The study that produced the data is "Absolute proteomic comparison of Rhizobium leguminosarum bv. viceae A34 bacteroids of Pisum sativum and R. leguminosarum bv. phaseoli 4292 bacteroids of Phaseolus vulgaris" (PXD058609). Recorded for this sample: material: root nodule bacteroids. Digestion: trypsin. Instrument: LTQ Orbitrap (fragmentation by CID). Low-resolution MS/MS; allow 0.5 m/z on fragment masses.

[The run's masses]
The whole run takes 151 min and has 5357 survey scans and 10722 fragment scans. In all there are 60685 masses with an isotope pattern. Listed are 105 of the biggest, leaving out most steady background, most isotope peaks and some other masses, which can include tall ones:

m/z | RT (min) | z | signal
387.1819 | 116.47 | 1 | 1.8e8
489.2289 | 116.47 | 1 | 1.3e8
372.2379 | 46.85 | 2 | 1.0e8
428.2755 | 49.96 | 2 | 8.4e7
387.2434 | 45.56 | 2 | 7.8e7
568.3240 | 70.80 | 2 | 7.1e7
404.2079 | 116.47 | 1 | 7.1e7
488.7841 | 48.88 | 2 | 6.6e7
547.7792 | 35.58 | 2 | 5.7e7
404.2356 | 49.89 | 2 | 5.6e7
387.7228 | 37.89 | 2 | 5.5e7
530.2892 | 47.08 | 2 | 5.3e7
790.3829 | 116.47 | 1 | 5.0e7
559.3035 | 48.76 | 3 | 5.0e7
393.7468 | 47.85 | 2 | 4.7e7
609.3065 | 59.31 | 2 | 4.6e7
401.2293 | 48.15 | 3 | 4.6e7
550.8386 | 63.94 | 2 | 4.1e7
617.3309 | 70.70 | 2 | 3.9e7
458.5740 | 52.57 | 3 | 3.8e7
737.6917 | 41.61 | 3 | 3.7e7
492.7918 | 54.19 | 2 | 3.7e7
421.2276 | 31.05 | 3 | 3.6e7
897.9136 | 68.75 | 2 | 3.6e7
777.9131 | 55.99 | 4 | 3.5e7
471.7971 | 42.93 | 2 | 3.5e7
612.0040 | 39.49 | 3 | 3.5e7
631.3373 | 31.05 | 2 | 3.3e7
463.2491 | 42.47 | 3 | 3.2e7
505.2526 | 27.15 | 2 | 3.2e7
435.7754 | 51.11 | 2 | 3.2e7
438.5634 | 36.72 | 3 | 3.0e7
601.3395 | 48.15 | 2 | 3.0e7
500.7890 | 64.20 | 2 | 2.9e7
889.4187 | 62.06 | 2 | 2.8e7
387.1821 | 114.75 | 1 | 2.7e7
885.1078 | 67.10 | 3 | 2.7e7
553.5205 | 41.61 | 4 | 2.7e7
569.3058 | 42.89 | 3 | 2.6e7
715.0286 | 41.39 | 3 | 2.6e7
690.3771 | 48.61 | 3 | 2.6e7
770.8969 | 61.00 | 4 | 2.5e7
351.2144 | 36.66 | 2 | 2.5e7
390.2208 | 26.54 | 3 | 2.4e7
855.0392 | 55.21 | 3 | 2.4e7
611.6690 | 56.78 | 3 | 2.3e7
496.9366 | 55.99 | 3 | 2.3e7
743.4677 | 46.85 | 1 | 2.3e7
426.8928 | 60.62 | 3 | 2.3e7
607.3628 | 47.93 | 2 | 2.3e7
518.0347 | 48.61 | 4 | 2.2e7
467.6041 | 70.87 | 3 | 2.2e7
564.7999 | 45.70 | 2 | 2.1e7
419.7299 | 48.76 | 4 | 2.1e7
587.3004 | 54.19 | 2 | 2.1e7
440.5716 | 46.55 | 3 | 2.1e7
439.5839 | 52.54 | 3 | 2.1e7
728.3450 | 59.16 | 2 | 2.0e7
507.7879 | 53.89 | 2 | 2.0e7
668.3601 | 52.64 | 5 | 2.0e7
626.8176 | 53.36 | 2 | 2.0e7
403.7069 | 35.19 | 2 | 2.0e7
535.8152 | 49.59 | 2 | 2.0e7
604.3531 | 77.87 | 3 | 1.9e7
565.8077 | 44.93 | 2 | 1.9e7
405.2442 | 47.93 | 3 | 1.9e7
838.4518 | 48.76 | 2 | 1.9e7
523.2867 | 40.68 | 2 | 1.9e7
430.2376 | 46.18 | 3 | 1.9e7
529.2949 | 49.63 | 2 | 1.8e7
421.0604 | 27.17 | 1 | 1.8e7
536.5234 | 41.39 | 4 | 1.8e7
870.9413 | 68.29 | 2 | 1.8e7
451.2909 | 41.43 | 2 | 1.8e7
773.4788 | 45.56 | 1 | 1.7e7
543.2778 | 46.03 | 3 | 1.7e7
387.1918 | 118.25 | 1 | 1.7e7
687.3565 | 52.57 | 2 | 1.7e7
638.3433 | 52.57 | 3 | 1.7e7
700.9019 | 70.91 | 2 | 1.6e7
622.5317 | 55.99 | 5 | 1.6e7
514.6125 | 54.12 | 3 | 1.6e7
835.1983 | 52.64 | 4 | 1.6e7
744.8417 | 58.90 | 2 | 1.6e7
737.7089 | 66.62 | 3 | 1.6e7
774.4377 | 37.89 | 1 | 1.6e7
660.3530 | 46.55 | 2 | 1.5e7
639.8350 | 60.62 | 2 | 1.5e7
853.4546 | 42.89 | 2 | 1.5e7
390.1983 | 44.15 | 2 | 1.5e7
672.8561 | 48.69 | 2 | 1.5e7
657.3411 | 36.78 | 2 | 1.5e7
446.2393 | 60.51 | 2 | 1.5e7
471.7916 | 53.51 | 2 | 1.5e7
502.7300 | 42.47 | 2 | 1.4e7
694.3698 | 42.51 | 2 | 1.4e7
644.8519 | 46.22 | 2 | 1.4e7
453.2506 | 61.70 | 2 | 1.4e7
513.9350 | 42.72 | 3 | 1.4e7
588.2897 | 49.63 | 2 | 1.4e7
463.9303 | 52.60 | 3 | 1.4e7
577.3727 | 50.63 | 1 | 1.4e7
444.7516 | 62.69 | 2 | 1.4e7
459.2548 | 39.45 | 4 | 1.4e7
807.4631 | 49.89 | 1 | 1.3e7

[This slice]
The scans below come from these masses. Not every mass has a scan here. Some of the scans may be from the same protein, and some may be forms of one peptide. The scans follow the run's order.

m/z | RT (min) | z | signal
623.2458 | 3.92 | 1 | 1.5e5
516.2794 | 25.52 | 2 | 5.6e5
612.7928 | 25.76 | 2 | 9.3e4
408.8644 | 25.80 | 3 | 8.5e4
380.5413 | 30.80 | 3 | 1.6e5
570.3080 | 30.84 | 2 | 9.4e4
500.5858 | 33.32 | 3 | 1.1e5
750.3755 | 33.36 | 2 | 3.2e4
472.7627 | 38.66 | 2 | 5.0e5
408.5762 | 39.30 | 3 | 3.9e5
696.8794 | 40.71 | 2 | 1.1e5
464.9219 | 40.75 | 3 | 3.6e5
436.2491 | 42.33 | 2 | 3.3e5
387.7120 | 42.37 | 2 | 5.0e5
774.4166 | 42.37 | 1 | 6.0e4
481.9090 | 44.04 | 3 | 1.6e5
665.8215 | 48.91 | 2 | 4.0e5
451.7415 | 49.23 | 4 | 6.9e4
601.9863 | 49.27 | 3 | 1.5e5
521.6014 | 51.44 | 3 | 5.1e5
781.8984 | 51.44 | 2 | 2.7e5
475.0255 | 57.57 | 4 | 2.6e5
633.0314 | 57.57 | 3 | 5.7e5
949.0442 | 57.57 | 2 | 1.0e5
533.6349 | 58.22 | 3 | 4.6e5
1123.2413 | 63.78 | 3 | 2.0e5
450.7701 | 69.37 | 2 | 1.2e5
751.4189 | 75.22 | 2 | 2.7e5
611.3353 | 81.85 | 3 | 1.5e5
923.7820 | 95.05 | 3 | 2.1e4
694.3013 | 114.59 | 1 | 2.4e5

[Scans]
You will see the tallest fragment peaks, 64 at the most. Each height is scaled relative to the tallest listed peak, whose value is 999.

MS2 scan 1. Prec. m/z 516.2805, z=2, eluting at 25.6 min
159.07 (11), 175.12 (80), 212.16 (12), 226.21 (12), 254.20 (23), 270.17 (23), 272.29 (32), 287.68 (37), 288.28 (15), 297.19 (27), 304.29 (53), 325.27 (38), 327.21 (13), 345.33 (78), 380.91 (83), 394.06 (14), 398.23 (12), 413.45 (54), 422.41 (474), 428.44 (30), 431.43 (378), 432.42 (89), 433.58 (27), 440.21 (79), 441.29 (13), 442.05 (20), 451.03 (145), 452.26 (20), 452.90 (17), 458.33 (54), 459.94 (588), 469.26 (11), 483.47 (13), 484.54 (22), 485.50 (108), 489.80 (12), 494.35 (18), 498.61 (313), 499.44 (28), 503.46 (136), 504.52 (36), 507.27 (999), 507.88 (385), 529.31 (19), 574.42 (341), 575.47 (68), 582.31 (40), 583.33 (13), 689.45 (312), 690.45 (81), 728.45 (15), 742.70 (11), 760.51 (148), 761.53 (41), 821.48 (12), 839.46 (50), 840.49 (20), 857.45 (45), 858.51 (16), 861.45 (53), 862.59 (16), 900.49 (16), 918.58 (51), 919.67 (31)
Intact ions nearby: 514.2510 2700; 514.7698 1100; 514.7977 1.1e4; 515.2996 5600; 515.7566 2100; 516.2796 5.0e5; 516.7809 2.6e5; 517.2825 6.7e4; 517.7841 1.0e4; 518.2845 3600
Call: IGTADAAKER, 99%
Protein: BMP family ABC transporter substrate-binding protein (ELH90_37675, A0A7M3DJI9)
Peaks accounted for:
- y1+, 175.12
- b3-H2O+, 254.20
- b3+, 272.29
- y5++, 287.68
- y2+, 304.29
- b4-H2O+, 325.27
- y6++, 345.33
- y7++, 380.91
- y8-H2O++, 422.41
- y8++, 431.43
- b5-H2O+, 440.21
- b5-H2O+ M+1, 441.29
- y9-H2O++, 451.03
- b5+, 458.33
- y9++, 459.94
- y4-H2O+, 485.50
- y4+, 503.46
- y4+ M+1, 504.52
- parent-H2O++, 507.27
- y5+, 574.42
- y5+ M+1, 575.47
- b7-H2O+, 582.31
- b7-H2O+ M+1, 583.33
- y6+, 689.45
- y6+ M+1, 690.45
- y7+, 760.51
- y7+ M+1, 761.53
- b9-H2O+, 839.46
- b9+, 857.45
- b9+ M+1, 858.51
- y8+, 861.45
- y8+ M+1, 862.59
- y9+, 918.58
- y9+ M+1, 919.67

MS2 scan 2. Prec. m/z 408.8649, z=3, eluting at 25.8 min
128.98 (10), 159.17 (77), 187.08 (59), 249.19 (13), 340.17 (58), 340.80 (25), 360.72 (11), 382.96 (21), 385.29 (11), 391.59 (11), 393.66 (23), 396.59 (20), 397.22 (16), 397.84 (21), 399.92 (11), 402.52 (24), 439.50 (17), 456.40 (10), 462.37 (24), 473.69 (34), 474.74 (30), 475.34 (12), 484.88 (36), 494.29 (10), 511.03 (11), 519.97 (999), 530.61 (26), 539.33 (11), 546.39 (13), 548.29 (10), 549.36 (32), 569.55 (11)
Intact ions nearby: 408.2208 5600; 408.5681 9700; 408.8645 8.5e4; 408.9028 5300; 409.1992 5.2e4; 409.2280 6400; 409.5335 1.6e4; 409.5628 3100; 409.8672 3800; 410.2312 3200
Call: SVDEDGKPYSK, 99%
Protein: DNA-directed RNA polymerase subunit beta' (rpoC, A0A2Z4Y8Z3)
Peaks accounted for:
- a2+, 159.17
- b2+, 187.08
- y6++, 340.17
- y7++, 397.84
- y8++, 462.37
- y9++, 519.97

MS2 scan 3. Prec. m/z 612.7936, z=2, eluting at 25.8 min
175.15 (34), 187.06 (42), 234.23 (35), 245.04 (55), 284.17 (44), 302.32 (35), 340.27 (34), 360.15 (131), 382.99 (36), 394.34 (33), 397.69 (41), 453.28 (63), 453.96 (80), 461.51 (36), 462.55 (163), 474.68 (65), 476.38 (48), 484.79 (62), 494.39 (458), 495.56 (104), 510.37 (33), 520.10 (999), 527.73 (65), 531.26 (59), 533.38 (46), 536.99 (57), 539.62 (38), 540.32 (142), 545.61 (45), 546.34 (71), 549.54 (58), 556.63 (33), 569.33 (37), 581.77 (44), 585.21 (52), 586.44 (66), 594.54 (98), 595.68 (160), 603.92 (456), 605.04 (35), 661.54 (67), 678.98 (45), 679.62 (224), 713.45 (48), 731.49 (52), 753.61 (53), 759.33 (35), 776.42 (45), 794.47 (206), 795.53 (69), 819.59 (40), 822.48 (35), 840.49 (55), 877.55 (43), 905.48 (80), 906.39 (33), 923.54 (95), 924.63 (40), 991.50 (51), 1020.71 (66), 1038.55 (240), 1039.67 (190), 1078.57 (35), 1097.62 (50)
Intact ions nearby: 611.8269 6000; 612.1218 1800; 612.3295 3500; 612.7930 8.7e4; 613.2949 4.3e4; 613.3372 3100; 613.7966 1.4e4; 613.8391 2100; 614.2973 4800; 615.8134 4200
Same neutral mass as scan 2, in a different charge state and at about the same time. Recurring here: that scan's y6++, y8++ and y9++.
Call: SVDEDGKPYSK, 99%
Protein: DNA-directed RNA polymerase subunit beta' (rpoC, A0A2Z4Y8Z3)
Peaks accounted for:
- y2+, 234.23
- b3-H2O+, 284.17
- b3+, 302.32
- y6++, 340.27
- y8++, 462.55
- y4-H2O+, 476.38
- y4+, 494.39
- y4+ M+1, 495.56
- y9++, 520.10
- b5+, 546.34
- y10++, 569.33
- parent-H2O++, 603.92
- y6-H2O+, 661.54
- y6+, 679.62
- b7-H2O+, 713.45
- b7+, 731.49
- y7-H2O+, 776.42
- y7+, 794.47
- y7+ M+1, 795.53
- y8-H2O+, 905.48
- y8-H2O+ M+1, 906.39
- y8+, 923.54
- y8+ M+1, 924.63
- b9+, 991.50
- y9+, 1038.55
- y9+ M+1, 1039.67
- b10+, 1078.57

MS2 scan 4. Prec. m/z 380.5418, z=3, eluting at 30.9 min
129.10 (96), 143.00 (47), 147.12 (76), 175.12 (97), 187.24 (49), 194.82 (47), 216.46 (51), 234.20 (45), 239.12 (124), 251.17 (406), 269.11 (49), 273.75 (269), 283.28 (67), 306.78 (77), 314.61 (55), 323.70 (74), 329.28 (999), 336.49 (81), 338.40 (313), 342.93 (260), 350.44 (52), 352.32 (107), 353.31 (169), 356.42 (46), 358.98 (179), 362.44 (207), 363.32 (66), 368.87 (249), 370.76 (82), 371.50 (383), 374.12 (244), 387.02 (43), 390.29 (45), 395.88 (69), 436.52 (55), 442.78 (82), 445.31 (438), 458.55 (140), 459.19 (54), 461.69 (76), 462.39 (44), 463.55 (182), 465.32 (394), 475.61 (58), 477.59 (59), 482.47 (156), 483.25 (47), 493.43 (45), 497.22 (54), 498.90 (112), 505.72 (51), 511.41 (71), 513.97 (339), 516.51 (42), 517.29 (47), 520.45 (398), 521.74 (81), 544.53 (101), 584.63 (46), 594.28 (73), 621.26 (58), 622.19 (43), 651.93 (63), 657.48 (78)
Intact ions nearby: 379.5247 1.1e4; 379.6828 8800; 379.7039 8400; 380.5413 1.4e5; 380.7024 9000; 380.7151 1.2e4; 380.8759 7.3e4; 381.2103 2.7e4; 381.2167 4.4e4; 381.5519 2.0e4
Call: LHVDEGDKVK, 99%
Protein: DNA-directed RNA polymerase subunit beta' (rpoC, A0A2Z4Y8Z3)
Peaks accounted for:
- y1-H2O+, 129.10
- y1+, 147.12
- b2+, 251.17
- y5++, 273.75
- y6++, 338.40
- y9+++, 342.93
- y3+, 374.12
- y7++, 395.88
- y8++, 445.31
- b4+, 465.32
- y9++, 513.97
- b5+, 594.28

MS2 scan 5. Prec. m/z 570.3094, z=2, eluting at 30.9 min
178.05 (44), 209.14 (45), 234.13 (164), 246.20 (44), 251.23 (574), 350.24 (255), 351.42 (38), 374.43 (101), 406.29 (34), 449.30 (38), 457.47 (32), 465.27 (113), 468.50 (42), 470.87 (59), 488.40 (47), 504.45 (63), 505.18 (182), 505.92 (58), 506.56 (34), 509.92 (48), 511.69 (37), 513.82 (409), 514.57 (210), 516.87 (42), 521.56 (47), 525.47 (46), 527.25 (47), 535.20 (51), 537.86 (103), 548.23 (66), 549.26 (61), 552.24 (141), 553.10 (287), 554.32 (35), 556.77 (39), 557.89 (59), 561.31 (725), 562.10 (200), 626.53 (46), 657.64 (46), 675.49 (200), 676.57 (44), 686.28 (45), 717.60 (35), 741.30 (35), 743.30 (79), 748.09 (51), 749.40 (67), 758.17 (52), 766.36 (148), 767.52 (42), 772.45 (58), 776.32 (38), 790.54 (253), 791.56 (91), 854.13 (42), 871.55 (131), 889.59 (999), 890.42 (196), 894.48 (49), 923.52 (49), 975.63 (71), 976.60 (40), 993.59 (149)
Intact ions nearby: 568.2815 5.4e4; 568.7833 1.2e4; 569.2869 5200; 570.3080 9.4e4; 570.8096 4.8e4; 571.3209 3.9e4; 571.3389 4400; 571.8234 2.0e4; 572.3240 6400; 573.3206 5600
Same neutral mass as scan 4, in a different charge state and at about the same time. Recurring here: that scan's b2+, b4+, y3+ and y9++.
Call: LHVDEGDKVK, 99%
Protein: DNA-directed RNA polymerase subunit beta' (rpoC, A0A2Z4Y8Z3)
Peaks accounted for:
- y2+, 246.20
- b2+, 251.23
- b3+, 350.24
- b3+ M+1, 351.42
- y3+, 374.43
- b4+, 465.27
- y9++, 513.82
- parent-H2O++, 561.31
- y6+, 675.49
- y6+ M+1, 676.57
- b7+, 766.36
- b7+ M+1, 767.52
- y7-H2O+, 772.45
- y7+, 790.54
- y7+ M+1, 791.56
- y8-H2O+, 871.55
- y8+, 889.59
- y8+ M+1, 890.42
- b8+, 894.48
- b9-H2O+, 975.63
- b9+, 993.59

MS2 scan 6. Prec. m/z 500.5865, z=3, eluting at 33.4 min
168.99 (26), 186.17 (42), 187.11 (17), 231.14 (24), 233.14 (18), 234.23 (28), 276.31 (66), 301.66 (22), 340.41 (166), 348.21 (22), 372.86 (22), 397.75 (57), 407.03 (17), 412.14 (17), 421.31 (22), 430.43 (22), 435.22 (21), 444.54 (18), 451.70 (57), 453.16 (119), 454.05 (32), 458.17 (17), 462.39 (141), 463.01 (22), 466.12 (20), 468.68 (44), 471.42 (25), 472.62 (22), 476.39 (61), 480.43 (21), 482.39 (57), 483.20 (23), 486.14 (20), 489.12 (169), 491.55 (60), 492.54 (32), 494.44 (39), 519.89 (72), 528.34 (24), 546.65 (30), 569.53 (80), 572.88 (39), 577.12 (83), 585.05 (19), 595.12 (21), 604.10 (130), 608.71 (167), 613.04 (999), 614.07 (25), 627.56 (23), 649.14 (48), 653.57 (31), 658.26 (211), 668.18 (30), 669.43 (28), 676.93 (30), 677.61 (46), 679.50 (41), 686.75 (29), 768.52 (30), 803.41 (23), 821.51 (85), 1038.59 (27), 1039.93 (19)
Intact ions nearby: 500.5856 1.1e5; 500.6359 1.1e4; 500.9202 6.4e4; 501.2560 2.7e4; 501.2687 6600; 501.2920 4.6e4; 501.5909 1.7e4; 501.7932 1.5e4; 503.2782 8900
Relative to scan 2, this peptide measures about 275.16 Da heavier. Shared peaks include that scan's y6++, y7++ and y9++. Moved by the same mass: that scan's b2+ to 462.39 (b4+ here).
Call: FKSVDEDGKPYSK, 99%
Protein: DNA-directed RNA polymerase subunit beta' (rpoC, A0A2Z4Y8Z3)
Peaks accounted for:
- y2+, 234.23
- b2+, 276.31
- y6++, 340.41
- y7++, 397.75
- b4+, 462.39
- y4-H2O+, 476.39
- y4+, 494.44
- y9++, 519.89
- y10++, 569.53
- y11-H2O++, 604.10
- y11++, 613.04
- y12++, 676.93
- y6+, 679.50
- b7+, 821.51
- y9+, 1038.59

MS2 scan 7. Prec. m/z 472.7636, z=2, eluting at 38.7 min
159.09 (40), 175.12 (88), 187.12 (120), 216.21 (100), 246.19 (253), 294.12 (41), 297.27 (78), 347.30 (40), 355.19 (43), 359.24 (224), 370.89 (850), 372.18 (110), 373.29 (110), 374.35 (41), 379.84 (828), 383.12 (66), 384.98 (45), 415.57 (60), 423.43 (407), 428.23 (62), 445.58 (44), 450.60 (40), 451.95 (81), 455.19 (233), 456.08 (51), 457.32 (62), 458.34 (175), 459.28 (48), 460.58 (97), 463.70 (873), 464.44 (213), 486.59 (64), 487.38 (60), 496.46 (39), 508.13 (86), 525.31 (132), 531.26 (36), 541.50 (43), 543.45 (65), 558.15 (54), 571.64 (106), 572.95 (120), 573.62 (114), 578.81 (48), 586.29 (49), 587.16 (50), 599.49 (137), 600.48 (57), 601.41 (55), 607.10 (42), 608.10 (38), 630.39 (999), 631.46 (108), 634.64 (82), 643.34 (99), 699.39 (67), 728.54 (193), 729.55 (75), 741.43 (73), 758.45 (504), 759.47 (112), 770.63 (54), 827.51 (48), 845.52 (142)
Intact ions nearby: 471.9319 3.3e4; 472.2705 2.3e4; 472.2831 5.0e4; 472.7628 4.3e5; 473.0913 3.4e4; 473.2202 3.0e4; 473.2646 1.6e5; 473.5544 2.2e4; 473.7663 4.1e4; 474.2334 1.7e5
Call: VSQGDVLAR, 99%
Protein: DNA-directed RNA polymerase subunit beta' (rpoC, A0A2Z4Y8Z3)
Peaks accounted for:
- a2+, 159.09
- y1+, 175.12
- b2+, 187.12
- y2+, 246.19
- b3-H2O+, 297.27
- b4-NH3+, 355.19
- y3+, 359.24
- y7-H2O++, 370.89
- b4+, 372.18
- y7++, 379.84
- y8++, 423.43
- y4+, 458.34
- parent-H2O++, 463.70
- b6+, 586.29
- y6+, 630.39
- y6+ M+1, 631.46
- b7+, 699.39
- y7-NH3+, 741.43
- y7+, 758.45
- y7+ M+1, 759.47
- y8-H2O+, 827.51
- y8+, 845.52

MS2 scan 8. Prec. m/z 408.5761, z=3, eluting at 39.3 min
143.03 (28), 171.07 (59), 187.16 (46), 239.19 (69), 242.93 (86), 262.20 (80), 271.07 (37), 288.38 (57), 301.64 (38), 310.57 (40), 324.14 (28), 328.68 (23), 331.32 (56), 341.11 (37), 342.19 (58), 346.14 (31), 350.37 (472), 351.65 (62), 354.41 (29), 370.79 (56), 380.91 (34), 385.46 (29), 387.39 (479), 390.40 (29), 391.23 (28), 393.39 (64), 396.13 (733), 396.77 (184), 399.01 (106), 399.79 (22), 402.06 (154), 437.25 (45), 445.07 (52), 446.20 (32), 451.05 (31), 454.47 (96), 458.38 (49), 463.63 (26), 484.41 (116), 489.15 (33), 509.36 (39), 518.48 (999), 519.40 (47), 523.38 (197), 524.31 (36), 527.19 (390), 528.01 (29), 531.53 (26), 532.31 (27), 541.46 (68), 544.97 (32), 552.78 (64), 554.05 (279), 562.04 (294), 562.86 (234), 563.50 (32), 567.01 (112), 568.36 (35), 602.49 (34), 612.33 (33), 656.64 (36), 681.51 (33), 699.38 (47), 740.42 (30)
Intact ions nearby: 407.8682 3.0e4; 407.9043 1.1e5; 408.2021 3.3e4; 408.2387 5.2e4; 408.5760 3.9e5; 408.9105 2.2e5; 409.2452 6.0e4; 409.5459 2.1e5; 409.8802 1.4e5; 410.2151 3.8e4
Call: VAKAPTDGPVIR, 99%
Protein: Cystathionine beta-lyase (A4A59_03450, A0A154IDP0)
Peaks accounted for:
- y4++, 242.93
- y2+, 288.38
- y3+, 387.39
- y9-H2O++, 454.47
- y4+, 484.41
- y10-H2O++, 518.48
- y5-H2O+, 523.38
- y5-H2O+ M+1, 524.31
- y10++, 527.19
- y5+, 541.46
- y11-H2O++, 554.05
- b6+, 568.36

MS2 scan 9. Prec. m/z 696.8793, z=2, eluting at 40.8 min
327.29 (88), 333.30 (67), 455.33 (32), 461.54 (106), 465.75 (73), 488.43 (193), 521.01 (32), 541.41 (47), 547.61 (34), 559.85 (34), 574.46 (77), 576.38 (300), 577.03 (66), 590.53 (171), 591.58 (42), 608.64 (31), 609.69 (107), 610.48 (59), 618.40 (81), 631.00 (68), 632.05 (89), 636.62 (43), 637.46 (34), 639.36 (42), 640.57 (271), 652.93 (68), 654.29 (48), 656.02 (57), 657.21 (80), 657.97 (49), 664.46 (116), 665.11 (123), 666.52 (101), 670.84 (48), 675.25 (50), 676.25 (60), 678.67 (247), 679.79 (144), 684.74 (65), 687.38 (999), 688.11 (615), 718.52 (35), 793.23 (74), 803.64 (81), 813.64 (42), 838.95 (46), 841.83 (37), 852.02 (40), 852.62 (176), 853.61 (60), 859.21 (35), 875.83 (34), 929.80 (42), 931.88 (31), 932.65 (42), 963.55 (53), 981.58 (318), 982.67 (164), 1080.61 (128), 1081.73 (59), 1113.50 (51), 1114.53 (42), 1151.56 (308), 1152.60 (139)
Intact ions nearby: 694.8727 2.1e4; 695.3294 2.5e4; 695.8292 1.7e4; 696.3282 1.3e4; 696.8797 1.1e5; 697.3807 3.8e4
Call: IKAVEFDEKTGR, 99%
Protein: DNA-directed RNA polymerase subunit beta' (rpoC, A0A2Z4Y8Z3)
Peaks accounted for:
- y3+, 333.30
- y4+, 461.54
- b5+, 541.41
- y10++, 576.38
- y5+, 590.53
- y5+ M+1, 591.58
- y11++, 640.57
- parent-H2O++, 687.38
- b7+, 803.64
- y7+, 852.62
- y7+ M+1, 853.61
- b8+, 932.65
- y8-H2O+, 963.55
- y8+, 981.58
- y8+ M+1, 982.67
- y9+, 1080.61
- y9+ M+1, 1081.73
- y10+, 1151.56
- y10+ M+1, 1152.60

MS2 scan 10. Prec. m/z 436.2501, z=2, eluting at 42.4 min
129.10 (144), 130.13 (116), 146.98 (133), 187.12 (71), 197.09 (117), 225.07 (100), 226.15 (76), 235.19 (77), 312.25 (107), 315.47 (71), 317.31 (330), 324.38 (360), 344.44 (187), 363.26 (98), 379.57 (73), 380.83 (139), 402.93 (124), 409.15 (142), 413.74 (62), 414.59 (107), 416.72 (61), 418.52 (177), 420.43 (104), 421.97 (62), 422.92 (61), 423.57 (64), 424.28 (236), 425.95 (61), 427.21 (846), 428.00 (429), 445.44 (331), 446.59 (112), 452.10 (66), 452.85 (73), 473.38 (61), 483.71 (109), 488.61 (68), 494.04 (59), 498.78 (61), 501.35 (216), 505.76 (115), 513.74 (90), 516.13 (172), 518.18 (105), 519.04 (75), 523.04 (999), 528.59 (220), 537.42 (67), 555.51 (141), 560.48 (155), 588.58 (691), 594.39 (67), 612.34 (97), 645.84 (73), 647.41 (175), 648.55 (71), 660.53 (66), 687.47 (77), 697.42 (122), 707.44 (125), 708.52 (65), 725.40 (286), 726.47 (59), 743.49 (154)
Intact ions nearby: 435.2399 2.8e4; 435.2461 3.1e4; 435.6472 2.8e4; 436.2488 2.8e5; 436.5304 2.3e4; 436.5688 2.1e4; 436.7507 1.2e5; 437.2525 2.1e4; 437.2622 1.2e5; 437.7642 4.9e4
Call: (pyro)-QLSDKGLK, 99%
Protein: DNA-directed RNA polymerase subunit beta (rpoB, B5ZYS7)
Peaks accounted for:
- y1-H2O+, 129.10
- y1+, 146.98
- a2+, 197.09
- b2+, 225.07
- b3+, 312.25
- y3+, 317.31
- y6++, 324.38
- y7++, 380.83
- b4-H2O+, 409.15
- y4+, 445.44
- y4+ M+1, 446.59
- b5-H2O+, 537.42
- b5+, 555.51
- y5+, 560.48
- b6-H2O+, 594.39
- b6+, 612.34
- y6+, 647.41
- y6+ M+1, 648.55
- b7-H2O+, 707.44
- b7+, 725.40
- b7+ M+1, 726.47
- y7-NH3+, 743.49

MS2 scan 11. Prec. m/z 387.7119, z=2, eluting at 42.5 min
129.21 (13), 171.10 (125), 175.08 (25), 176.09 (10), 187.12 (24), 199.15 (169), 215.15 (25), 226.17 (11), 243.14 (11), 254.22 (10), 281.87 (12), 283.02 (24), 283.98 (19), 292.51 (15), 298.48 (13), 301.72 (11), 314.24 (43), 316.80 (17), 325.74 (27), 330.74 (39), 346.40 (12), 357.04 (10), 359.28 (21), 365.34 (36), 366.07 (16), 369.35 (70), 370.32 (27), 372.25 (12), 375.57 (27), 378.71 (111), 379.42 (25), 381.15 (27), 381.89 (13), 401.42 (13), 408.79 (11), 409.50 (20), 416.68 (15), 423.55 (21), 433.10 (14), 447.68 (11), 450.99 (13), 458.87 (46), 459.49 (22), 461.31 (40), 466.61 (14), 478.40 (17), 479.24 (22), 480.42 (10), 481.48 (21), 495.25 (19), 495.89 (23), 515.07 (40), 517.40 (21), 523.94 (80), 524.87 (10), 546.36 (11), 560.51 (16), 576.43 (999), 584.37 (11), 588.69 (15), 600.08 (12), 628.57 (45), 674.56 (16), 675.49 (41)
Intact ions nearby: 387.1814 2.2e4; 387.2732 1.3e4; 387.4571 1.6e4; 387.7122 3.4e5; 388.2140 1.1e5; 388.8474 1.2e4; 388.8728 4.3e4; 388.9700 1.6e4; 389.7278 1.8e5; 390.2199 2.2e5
Call: VVDAWGK, 85%
Protein: DNA-directed RNA polymerase subunit beta' (rpoC, A0A2Z4Y8Z3)
Peaks accounted for:
- a2+, 171.10
- y2-NH3+, 187.12
- b2+, 199.15
- b3+, 314.24
- parent-H2O++, 378.71
- y4+, 461.31
- y5+, 576.43
- b6+, 628.57
- y6+, 675.49

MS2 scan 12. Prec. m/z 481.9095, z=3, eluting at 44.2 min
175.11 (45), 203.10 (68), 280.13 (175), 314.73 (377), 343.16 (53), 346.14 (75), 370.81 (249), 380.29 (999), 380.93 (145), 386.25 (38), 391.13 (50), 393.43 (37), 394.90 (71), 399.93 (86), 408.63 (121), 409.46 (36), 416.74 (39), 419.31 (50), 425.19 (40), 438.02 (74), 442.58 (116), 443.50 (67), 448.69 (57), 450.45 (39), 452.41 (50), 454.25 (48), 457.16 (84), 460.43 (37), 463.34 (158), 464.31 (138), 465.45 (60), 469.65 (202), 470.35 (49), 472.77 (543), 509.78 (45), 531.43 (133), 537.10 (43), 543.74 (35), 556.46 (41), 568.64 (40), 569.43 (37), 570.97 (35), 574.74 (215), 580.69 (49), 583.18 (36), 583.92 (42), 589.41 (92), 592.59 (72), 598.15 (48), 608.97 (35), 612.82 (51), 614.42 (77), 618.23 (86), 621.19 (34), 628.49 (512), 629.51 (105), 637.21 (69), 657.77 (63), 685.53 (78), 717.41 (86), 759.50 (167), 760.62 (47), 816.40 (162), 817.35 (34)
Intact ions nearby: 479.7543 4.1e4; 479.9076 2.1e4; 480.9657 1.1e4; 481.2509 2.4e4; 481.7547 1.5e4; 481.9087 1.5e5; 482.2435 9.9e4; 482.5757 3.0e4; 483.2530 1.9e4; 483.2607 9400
Call: VQRGDEMPPGVMK, 99%
Protein: DNA-directed RNA polymerase subunit beta (rpoB, B5ZYS7)
Peaks accounted for:
- y6++, 314.73
- y7++, 380.29
- b7-H2O++, 399.93
- b7++, 408.63
- b8++, 457.16
- y5+, 531.43
- b5+, 556.46
- b11++, 583.92
- y11++, 608.97
- y6+, 628.49
- y6+ M+1, 629.51
- b6+, 685.53
- y7+, 759.50
- y7+ M+1, 760.62
- b7+, 816.40
- b7+ M+1, 817.35

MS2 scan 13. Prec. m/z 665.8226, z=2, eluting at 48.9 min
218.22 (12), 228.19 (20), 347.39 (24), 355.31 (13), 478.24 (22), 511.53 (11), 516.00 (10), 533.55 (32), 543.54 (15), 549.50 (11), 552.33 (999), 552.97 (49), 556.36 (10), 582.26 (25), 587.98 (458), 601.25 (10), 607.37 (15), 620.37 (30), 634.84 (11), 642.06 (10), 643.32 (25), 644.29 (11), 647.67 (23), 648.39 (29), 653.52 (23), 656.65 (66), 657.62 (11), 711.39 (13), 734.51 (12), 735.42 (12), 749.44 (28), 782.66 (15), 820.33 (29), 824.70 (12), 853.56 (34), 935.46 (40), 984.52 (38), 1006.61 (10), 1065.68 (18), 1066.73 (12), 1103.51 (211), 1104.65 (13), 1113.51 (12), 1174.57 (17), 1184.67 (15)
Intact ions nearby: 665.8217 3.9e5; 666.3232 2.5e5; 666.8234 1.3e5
Call: GVAPADAEAAMEAK, 99%
Protein: BMP family ABC transporter substrate-binding protein (ELH90_37675, A0A7M3DJI9)
Peaks accounted for:
- y2+, 218.22
- b3+, 228.19
- y3+, 347.39
- y4+, 478.24
- y11++, 552.33
- b7+, 582.26
- y12++, 587.98
- y6+, 620.37
- b8+, 711.39
- y7+, 749.44
- y8+, 820.33
- b10+, 853.56
- y9+, 935.46
- b11+, 984.52
- y11+, 1103.51
- y11+ M+1, 1104.65
- b12+, 1113.51

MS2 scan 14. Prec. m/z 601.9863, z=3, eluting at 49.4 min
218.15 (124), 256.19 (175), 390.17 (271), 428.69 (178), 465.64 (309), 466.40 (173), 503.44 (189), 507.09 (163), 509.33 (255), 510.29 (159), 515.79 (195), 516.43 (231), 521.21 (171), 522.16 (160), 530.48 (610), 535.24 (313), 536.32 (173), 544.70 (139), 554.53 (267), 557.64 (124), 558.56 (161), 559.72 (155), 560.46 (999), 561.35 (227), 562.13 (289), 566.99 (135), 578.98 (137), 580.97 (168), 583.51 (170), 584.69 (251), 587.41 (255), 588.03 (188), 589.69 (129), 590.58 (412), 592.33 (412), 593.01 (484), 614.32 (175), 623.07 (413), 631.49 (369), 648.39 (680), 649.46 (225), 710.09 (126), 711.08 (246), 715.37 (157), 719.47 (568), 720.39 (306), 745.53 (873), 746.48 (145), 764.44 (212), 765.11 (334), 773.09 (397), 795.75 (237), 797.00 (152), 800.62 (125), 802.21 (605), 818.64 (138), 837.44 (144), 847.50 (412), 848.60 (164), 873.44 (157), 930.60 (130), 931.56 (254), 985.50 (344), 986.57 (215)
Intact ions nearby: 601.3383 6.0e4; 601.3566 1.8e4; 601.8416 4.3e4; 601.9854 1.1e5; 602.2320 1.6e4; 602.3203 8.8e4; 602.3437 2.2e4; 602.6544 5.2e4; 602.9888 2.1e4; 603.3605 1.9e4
Call: MKDKDSLLQNAGINTR, 99%
Protein: Cystathionine beta-lyase (A4A59_03450, A0A154IDP0)
Peaks accounted for:
- y3+, 390.17
- y4+, 503.44
- b9++, 530.48
- y5+, 560.46
- y5+ M+1, 561.35
- b10++, 587.41
- b11++, 623.07
- y6+, 631.49
- y7+, 745.53
- y7+ M+1, 746.48
- b14++, 765.11
- y14++, 773.09
- b7+, 818.64
- b8+, 931.56

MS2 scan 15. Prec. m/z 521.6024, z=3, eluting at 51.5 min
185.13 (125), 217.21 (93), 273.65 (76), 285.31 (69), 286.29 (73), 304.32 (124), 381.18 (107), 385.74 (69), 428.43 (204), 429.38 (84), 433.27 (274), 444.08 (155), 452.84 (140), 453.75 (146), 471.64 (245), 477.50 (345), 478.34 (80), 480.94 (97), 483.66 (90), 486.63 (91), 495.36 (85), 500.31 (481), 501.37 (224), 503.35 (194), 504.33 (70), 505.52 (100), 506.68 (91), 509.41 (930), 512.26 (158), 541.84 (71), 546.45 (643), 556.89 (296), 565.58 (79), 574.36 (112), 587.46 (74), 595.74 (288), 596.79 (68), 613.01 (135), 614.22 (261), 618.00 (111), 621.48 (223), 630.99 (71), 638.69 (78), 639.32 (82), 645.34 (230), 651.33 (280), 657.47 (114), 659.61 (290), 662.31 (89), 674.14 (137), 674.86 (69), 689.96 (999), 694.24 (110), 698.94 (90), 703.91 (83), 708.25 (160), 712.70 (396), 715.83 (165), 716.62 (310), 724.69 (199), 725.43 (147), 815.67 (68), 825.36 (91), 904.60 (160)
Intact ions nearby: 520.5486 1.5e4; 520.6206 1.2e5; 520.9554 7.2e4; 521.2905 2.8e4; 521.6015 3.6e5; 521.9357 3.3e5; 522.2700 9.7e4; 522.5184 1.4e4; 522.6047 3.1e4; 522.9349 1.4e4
Call: IATSRDEMILEER, 99%
Protein: DNA-directed RNA polymerase subunit beta' (rpoC, A0A2Z4Y8Z3)
Peaks accounted for:
- b2+, 185.13
- y4++, 273.65
- y2+, 304.32
- y3+, 433.27
- b8++, 452.84
- b9-H2O++, 500.31
- b9++, 509.41
- y4+, 546.45
- y10++, 639.32
- y5+, 659.61
- y11++, 689.96
- y12-H2O++, 716.62
- y12++, 725.43
- b8+, 904.60

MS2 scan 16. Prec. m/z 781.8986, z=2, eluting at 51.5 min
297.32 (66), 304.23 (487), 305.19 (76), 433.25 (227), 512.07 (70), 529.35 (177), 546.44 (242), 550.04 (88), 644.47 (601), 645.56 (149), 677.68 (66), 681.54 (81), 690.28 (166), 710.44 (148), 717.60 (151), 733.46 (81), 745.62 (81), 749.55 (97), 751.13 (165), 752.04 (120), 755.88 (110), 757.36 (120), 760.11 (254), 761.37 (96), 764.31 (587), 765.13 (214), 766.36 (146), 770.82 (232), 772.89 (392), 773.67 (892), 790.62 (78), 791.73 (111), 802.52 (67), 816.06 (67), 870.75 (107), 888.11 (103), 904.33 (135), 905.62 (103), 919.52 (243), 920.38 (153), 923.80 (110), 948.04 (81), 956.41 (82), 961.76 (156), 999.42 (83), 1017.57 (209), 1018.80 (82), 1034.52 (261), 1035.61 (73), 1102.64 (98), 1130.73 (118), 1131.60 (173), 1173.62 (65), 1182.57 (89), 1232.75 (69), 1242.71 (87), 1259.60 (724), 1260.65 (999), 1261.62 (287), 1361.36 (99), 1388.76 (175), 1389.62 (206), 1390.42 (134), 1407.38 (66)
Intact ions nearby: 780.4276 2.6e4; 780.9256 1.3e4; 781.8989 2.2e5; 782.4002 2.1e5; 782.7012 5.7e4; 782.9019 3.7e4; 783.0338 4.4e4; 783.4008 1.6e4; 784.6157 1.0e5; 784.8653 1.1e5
Same neutral mass as scan 15, in a different charge state and at about the same time. The peaks in common include scan 15's b8+, y2+, y3+ and y4+.
Call: IATSRDEMILEER, 99%
Protein: DNA-directed RNA polymerase subunit beta' (rpoC, A0A2Z4Y8Z3)
Peaks accounted for:
- y2+, 304.23
- y3+, 433.25
- b5+, 529.35
- y4+, 546.44
- b6+, 644.47
- b6+ M+1, 645.56
- parent-H2O++, 772.89
- y6+, 790.62
- b8+, 904.33
- y7+, 919.52
- y7+ M+1, 920.38
- b9+, 1017.57
- y8+, 1034.52
- y8+ M+1, 1035.61
- a10+, 1102.64
- b10+, 1130.73
- y9-NH3+, 1173.62
- b11-NH3+, 1242.71
- b11+, 1259.60
- y10-NH3+, 1260.65
- y10-NH3+ M+1, 1261.62
- b12+, 1388.76

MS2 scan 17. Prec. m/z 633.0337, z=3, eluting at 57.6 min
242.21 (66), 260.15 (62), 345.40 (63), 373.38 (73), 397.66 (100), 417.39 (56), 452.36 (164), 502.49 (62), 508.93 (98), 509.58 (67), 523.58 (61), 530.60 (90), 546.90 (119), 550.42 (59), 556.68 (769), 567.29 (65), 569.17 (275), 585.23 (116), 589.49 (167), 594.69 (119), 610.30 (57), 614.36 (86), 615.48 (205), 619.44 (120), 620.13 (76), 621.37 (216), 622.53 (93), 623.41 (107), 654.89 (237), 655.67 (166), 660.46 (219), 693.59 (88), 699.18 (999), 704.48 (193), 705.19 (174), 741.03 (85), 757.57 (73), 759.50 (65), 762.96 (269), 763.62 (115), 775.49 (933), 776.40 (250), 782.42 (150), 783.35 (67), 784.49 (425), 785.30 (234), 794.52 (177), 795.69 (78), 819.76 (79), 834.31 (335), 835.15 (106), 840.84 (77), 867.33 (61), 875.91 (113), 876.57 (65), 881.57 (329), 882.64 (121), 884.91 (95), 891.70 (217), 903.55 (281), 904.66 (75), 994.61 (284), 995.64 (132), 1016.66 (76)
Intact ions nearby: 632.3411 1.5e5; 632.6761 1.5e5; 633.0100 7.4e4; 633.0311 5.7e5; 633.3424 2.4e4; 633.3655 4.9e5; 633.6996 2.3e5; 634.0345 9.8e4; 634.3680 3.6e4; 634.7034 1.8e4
Call: GSDLKPAIVIKDASGNIAK, 99%
Protein: DNA-directed RNA polymerase subunit beta' (rpoC, A0A2Z4Y8Z3)
Peaks accounted for:
- b3+, 260.15
- y9++, 452.36
- y5+, 502.49
- y10++, 508.93
- y16+++, 546.90
- y17+++, 585.23
- y6+, 589.49
- b12++, 619.44
- b13++, 654.89
- y7+, 660.46
- y14++, 699.18
- y15++, 762.96
- y8+, 775.49
- y8+ M+1, 776.40
- b8+, 782.42
- b8+ M+1, 783.35
- y16++, 819.76
- b18++, 875.91
- b9+, 881.57
- b9+ M+1, 882.64
- y9+, 903.55
- y9+ M+1, 904.66
- b10+, 994.61
- b10+ M+1, 995.64
- y10+, 1016.66

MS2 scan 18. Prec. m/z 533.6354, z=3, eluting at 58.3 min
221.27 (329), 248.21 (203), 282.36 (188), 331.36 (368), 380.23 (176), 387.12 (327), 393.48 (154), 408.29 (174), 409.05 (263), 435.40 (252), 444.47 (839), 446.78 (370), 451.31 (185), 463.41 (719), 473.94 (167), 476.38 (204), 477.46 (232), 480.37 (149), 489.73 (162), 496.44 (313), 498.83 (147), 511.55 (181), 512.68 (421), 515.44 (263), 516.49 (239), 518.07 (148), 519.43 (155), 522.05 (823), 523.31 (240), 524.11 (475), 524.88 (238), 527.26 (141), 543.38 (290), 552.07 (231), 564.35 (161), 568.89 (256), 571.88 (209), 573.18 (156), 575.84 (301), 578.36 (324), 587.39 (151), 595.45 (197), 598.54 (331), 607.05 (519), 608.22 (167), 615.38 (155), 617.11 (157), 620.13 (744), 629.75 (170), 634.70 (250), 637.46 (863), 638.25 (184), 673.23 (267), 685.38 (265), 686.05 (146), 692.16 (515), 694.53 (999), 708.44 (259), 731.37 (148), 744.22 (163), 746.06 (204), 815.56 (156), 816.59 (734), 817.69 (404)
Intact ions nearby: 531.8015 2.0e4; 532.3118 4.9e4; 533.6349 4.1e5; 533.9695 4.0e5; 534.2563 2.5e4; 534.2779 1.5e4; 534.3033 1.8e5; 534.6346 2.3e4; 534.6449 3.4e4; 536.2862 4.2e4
Call: TDGLQGLKENVIVGR, 98%
Protein: DNA-directed RNA polymerase subunit beta' (rpoC, A0A2Z4Y8Z3)
Peaks accounted for:
- y3+, 331.36
- b4+, 387.12
- y4+, 444.47
- b5+, 515.44
- y5+, 543.38
- b11++, 578.36
- y11++, 607.05
- b7+, 685.38
- y13++, 692.16

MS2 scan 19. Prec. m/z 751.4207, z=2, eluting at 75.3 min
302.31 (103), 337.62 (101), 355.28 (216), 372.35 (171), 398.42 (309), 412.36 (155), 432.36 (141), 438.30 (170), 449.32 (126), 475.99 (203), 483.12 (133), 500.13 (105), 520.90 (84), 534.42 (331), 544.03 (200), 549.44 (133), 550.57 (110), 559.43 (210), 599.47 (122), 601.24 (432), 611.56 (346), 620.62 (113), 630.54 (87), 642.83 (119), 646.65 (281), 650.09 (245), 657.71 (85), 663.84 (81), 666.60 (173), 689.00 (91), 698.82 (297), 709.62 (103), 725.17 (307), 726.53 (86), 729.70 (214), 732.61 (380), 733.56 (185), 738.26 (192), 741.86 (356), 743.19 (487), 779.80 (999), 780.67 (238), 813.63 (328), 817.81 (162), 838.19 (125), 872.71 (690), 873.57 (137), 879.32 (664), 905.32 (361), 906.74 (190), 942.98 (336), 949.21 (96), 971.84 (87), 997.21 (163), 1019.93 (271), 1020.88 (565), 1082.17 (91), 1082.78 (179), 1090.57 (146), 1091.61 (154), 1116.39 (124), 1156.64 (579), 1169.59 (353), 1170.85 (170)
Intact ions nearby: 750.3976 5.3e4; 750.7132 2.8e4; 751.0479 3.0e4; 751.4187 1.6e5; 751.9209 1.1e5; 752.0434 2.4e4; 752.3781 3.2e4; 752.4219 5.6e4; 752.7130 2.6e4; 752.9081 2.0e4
Call: LGIQAFEPTLVEGK, 99%
Protein: DNA-directed RNA polymerase subunit beta' (rpoC, A0A2Z4Y8Z3)
Peaks accounted for:
- b4+, 412.36
- y4+, 432.36
- b6+, 630.54
- y6+, 646.65
- y12++, 666.60
- y8+, 872.71
- y8+ M+1, 873.57
- y9+, 1019.93

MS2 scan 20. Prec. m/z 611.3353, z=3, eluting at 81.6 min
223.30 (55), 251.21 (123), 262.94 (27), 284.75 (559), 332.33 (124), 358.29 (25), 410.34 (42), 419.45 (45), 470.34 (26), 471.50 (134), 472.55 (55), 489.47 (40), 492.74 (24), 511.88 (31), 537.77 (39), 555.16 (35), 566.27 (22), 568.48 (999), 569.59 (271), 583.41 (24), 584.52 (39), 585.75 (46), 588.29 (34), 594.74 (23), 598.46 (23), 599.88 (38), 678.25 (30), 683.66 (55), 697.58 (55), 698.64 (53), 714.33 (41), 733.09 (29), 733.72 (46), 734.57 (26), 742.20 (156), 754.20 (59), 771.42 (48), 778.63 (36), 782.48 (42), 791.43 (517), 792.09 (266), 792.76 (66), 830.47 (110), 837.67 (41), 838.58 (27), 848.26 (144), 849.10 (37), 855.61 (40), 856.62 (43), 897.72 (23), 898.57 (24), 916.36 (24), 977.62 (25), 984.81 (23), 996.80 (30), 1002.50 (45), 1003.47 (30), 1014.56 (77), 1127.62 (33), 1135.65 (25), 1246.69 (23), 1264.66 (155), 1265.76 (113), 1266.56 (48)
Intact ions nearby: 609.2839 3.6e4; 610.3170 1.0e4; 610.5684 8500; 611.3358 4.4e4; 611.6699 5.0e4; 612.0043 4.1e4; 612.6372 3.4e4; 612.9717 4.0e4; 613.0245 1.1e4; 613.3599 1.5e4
Call: HLVSFIGTFFDPPKAR, 99%
Protein: BMP family ABC transporter substrate-binding protein (ELH90_37675, A0A7M3DJI9)
Peaks accounted for:
- a2+, 223.30
- b2+, 251.21
- y5++, 284.75
- b3-H2O+, 332.33
- y4+, 471.50
- y4+ M+1, 472.55
- y5+, 568.48
- y5+ M+1, 569.59
- b5+, 584.52
- y6+, 683.66
- b6+, 697.58
- y13++, 742.20
- y14++, 791.43
- y7+, 830.47
- y15++, 848.26
- b8+, 855.61
- y8+, 977.62
- b9+, 1002.50
- b9+ M+1, 1003.47
- y10+, 1135.65
- b11+, 1264.66
- b11+ M+1, 1265.76

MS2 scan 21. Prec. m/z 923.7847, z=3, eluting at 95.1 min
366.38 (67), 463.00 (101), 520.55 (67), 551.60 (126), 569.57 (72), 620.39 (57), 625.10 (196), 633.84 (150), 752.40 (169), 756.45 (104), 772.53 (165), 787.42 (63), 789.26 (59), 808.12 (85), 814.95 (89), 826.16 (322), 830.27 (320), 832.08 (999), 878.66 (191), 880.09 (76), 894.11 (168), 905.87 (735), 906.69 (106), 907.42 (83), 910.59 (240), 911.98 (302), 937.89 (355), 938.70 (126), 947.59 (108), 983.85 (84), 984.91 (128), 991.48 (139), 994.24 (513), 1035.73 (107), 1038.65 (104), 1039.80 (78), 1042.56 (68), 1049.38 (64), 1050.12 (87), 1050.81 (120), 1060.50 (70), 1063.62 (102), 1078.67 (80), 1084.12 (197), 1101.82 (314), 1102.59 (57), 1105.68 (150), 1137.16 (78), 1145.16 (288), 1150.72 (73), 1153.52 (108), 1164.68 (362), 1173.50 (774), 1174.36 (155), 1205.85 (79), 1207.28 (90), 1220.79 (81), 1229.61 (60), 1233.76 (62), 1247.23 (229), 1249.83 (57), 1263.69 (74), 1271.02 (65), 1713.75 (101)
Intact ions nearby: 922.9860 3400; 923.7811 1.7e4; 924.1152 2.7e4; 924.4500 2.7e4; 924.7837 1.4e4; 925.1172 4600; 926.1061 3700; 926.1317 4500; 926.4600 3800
Call: EFFGSSQLSQFMDQVNPLSEITHK, 99%
Protein: DNA-directed RNA polymerase subunit beta (rpoB, B5ZYS7)
Peaks accounted for:
- y8++ or b4-H2O+, 463.00
- y10++, 569.57
- y13++, 756.45
- b14-H2O++, 808.12
- y14++, 830.27
- y22+++, 832.08
- y15++, 894.11
- y8-NH3+, 907.42
- y16++, 937.89
- y17++, 994.24
- y9+, 1038.65
- y9+ M+1, 1039.80
- y19++, 1101.82
- y20++, 1145.16
- y21-H2O++, 1164.68
- y21++, 1173.50
- y22++, 1247.23
- b15-H2O+, 1713.75

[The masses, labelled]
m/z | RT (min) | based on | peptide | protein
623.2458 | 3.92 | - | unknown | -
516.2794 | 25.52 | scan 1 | IGTADAAKER | BMP family ABC transporter substrate-binding protein (A0A7M3DJI9)
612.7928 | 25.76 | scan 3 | SVDEDGKPYSK | rpoC
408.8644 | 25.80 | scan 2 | SVDEDGKPYSK | rpoC
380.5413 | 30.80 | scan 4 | LHVDEGDKVK | rpoC
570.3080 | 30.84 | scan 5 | LHVDEGDKVK | rpoC
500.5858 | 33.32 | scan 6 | FKSVDEDGKPYSK | rpoC
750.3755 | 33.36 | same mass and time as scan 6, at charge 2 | FKSVDEDGKPYSK | rpoC
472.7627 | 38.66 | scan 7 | VSQGDVLAR | rpoC
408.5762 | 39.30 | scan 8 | VAKAPTDGPVIR | Cystathionine beta-lyase (A0A154IDP0)
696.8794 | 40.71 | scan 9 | IKAVEFDEKTGR | rpoC
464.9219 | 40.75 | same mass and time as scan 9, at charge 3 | IKAVEFDEKTGR | rpoC
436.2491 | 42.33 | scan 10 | (pyro)-QLSDKGLK | rpoB
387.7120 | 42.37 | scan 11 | VVDAWGK | rpoC
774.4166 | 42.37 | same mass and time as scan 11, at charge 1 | VVDAWGK | rpoC
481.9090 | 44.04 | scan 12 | VQRGDEMPPGVMK | rpoB
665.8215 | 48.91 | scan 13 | GVAPADAEAAMEAK | BMP family ABC transporter substrate-binding protein (A0A7M3DJI9)
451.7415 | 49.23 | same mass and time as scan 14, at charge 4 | MKDKDSLLQNAGINTR | Cystathionine beta-lyase (A0A154IDP0)
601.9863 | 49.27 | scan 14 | MKDKDSLLQNAGINTR | Cystathionine beta-lyase (A0A154IDP0)
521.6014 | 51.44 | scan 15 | IATSRDEMILEER | rpoC
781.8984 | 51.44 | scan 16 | IATSRDEMILEER | rpoC
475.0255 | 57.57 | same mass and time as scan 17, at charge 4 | GSDLKPAIVIKDASGNIAK | rpoC
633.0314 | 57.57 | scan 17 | GSDLKPAIVIKDASGNIAK | rpoC
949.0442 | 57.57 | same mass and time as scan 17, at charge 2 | GSDLKPAIVIKDASGNIAK | rpoC
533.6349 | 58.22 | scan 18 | TDGLQGLKENVIVGR | rpoC
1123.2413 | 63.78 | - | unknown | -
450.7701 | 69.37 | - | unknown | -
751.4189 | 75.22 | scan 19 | LGIQAFEPTLVEGK | rpoC
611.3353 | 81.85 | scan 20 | HLVSFIGTFFDPPKAR | BMP family ABC transporter substrate-binding protein (A0A7M3DJI9)
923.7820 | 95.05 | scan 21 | EFFGSSQLSQFMDQVNPLSEITHK | rpoB
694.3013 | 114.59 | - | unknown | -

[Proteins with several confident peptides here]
- Scans 1, 13 and 20: 3 peptides of BMP family ABC transporter substrate-binding protein (ELH90_37675, A0A7M3DJI9). These scans cover residues 187-202, 221-230 and 296-309 of its 328 residues.
- Scans 2, 3, 4, 5, 6, 7, 9, 11, 15, 16, 17, 18 and 19: 10 peptides of DNA-directed RNA polymerase subunit beta' (rpoC, A0A2Z4Y8Z3). These scans cover residues 434-447, 554-566, 682-688, 701-712, 999-1008, 1066-1084, 1109-1117, 1336-1350 and 1366-1378 of its 1402 residues.
- Scans 8 and 14: 2 peptides of Cystathionine beta-lyase (A4A59_03450, A0A154IDP0). These scans cover residues 1-16 and 360-371 of its 396 residues.
- Scans 10, 12 and 21: 3 peptides of DNA-directed RNA polymerase subunit beta (rpoB, B5ZYS7). These scans cover residues 286-293, 514-537 and 1058-1070 of its 1379 residues.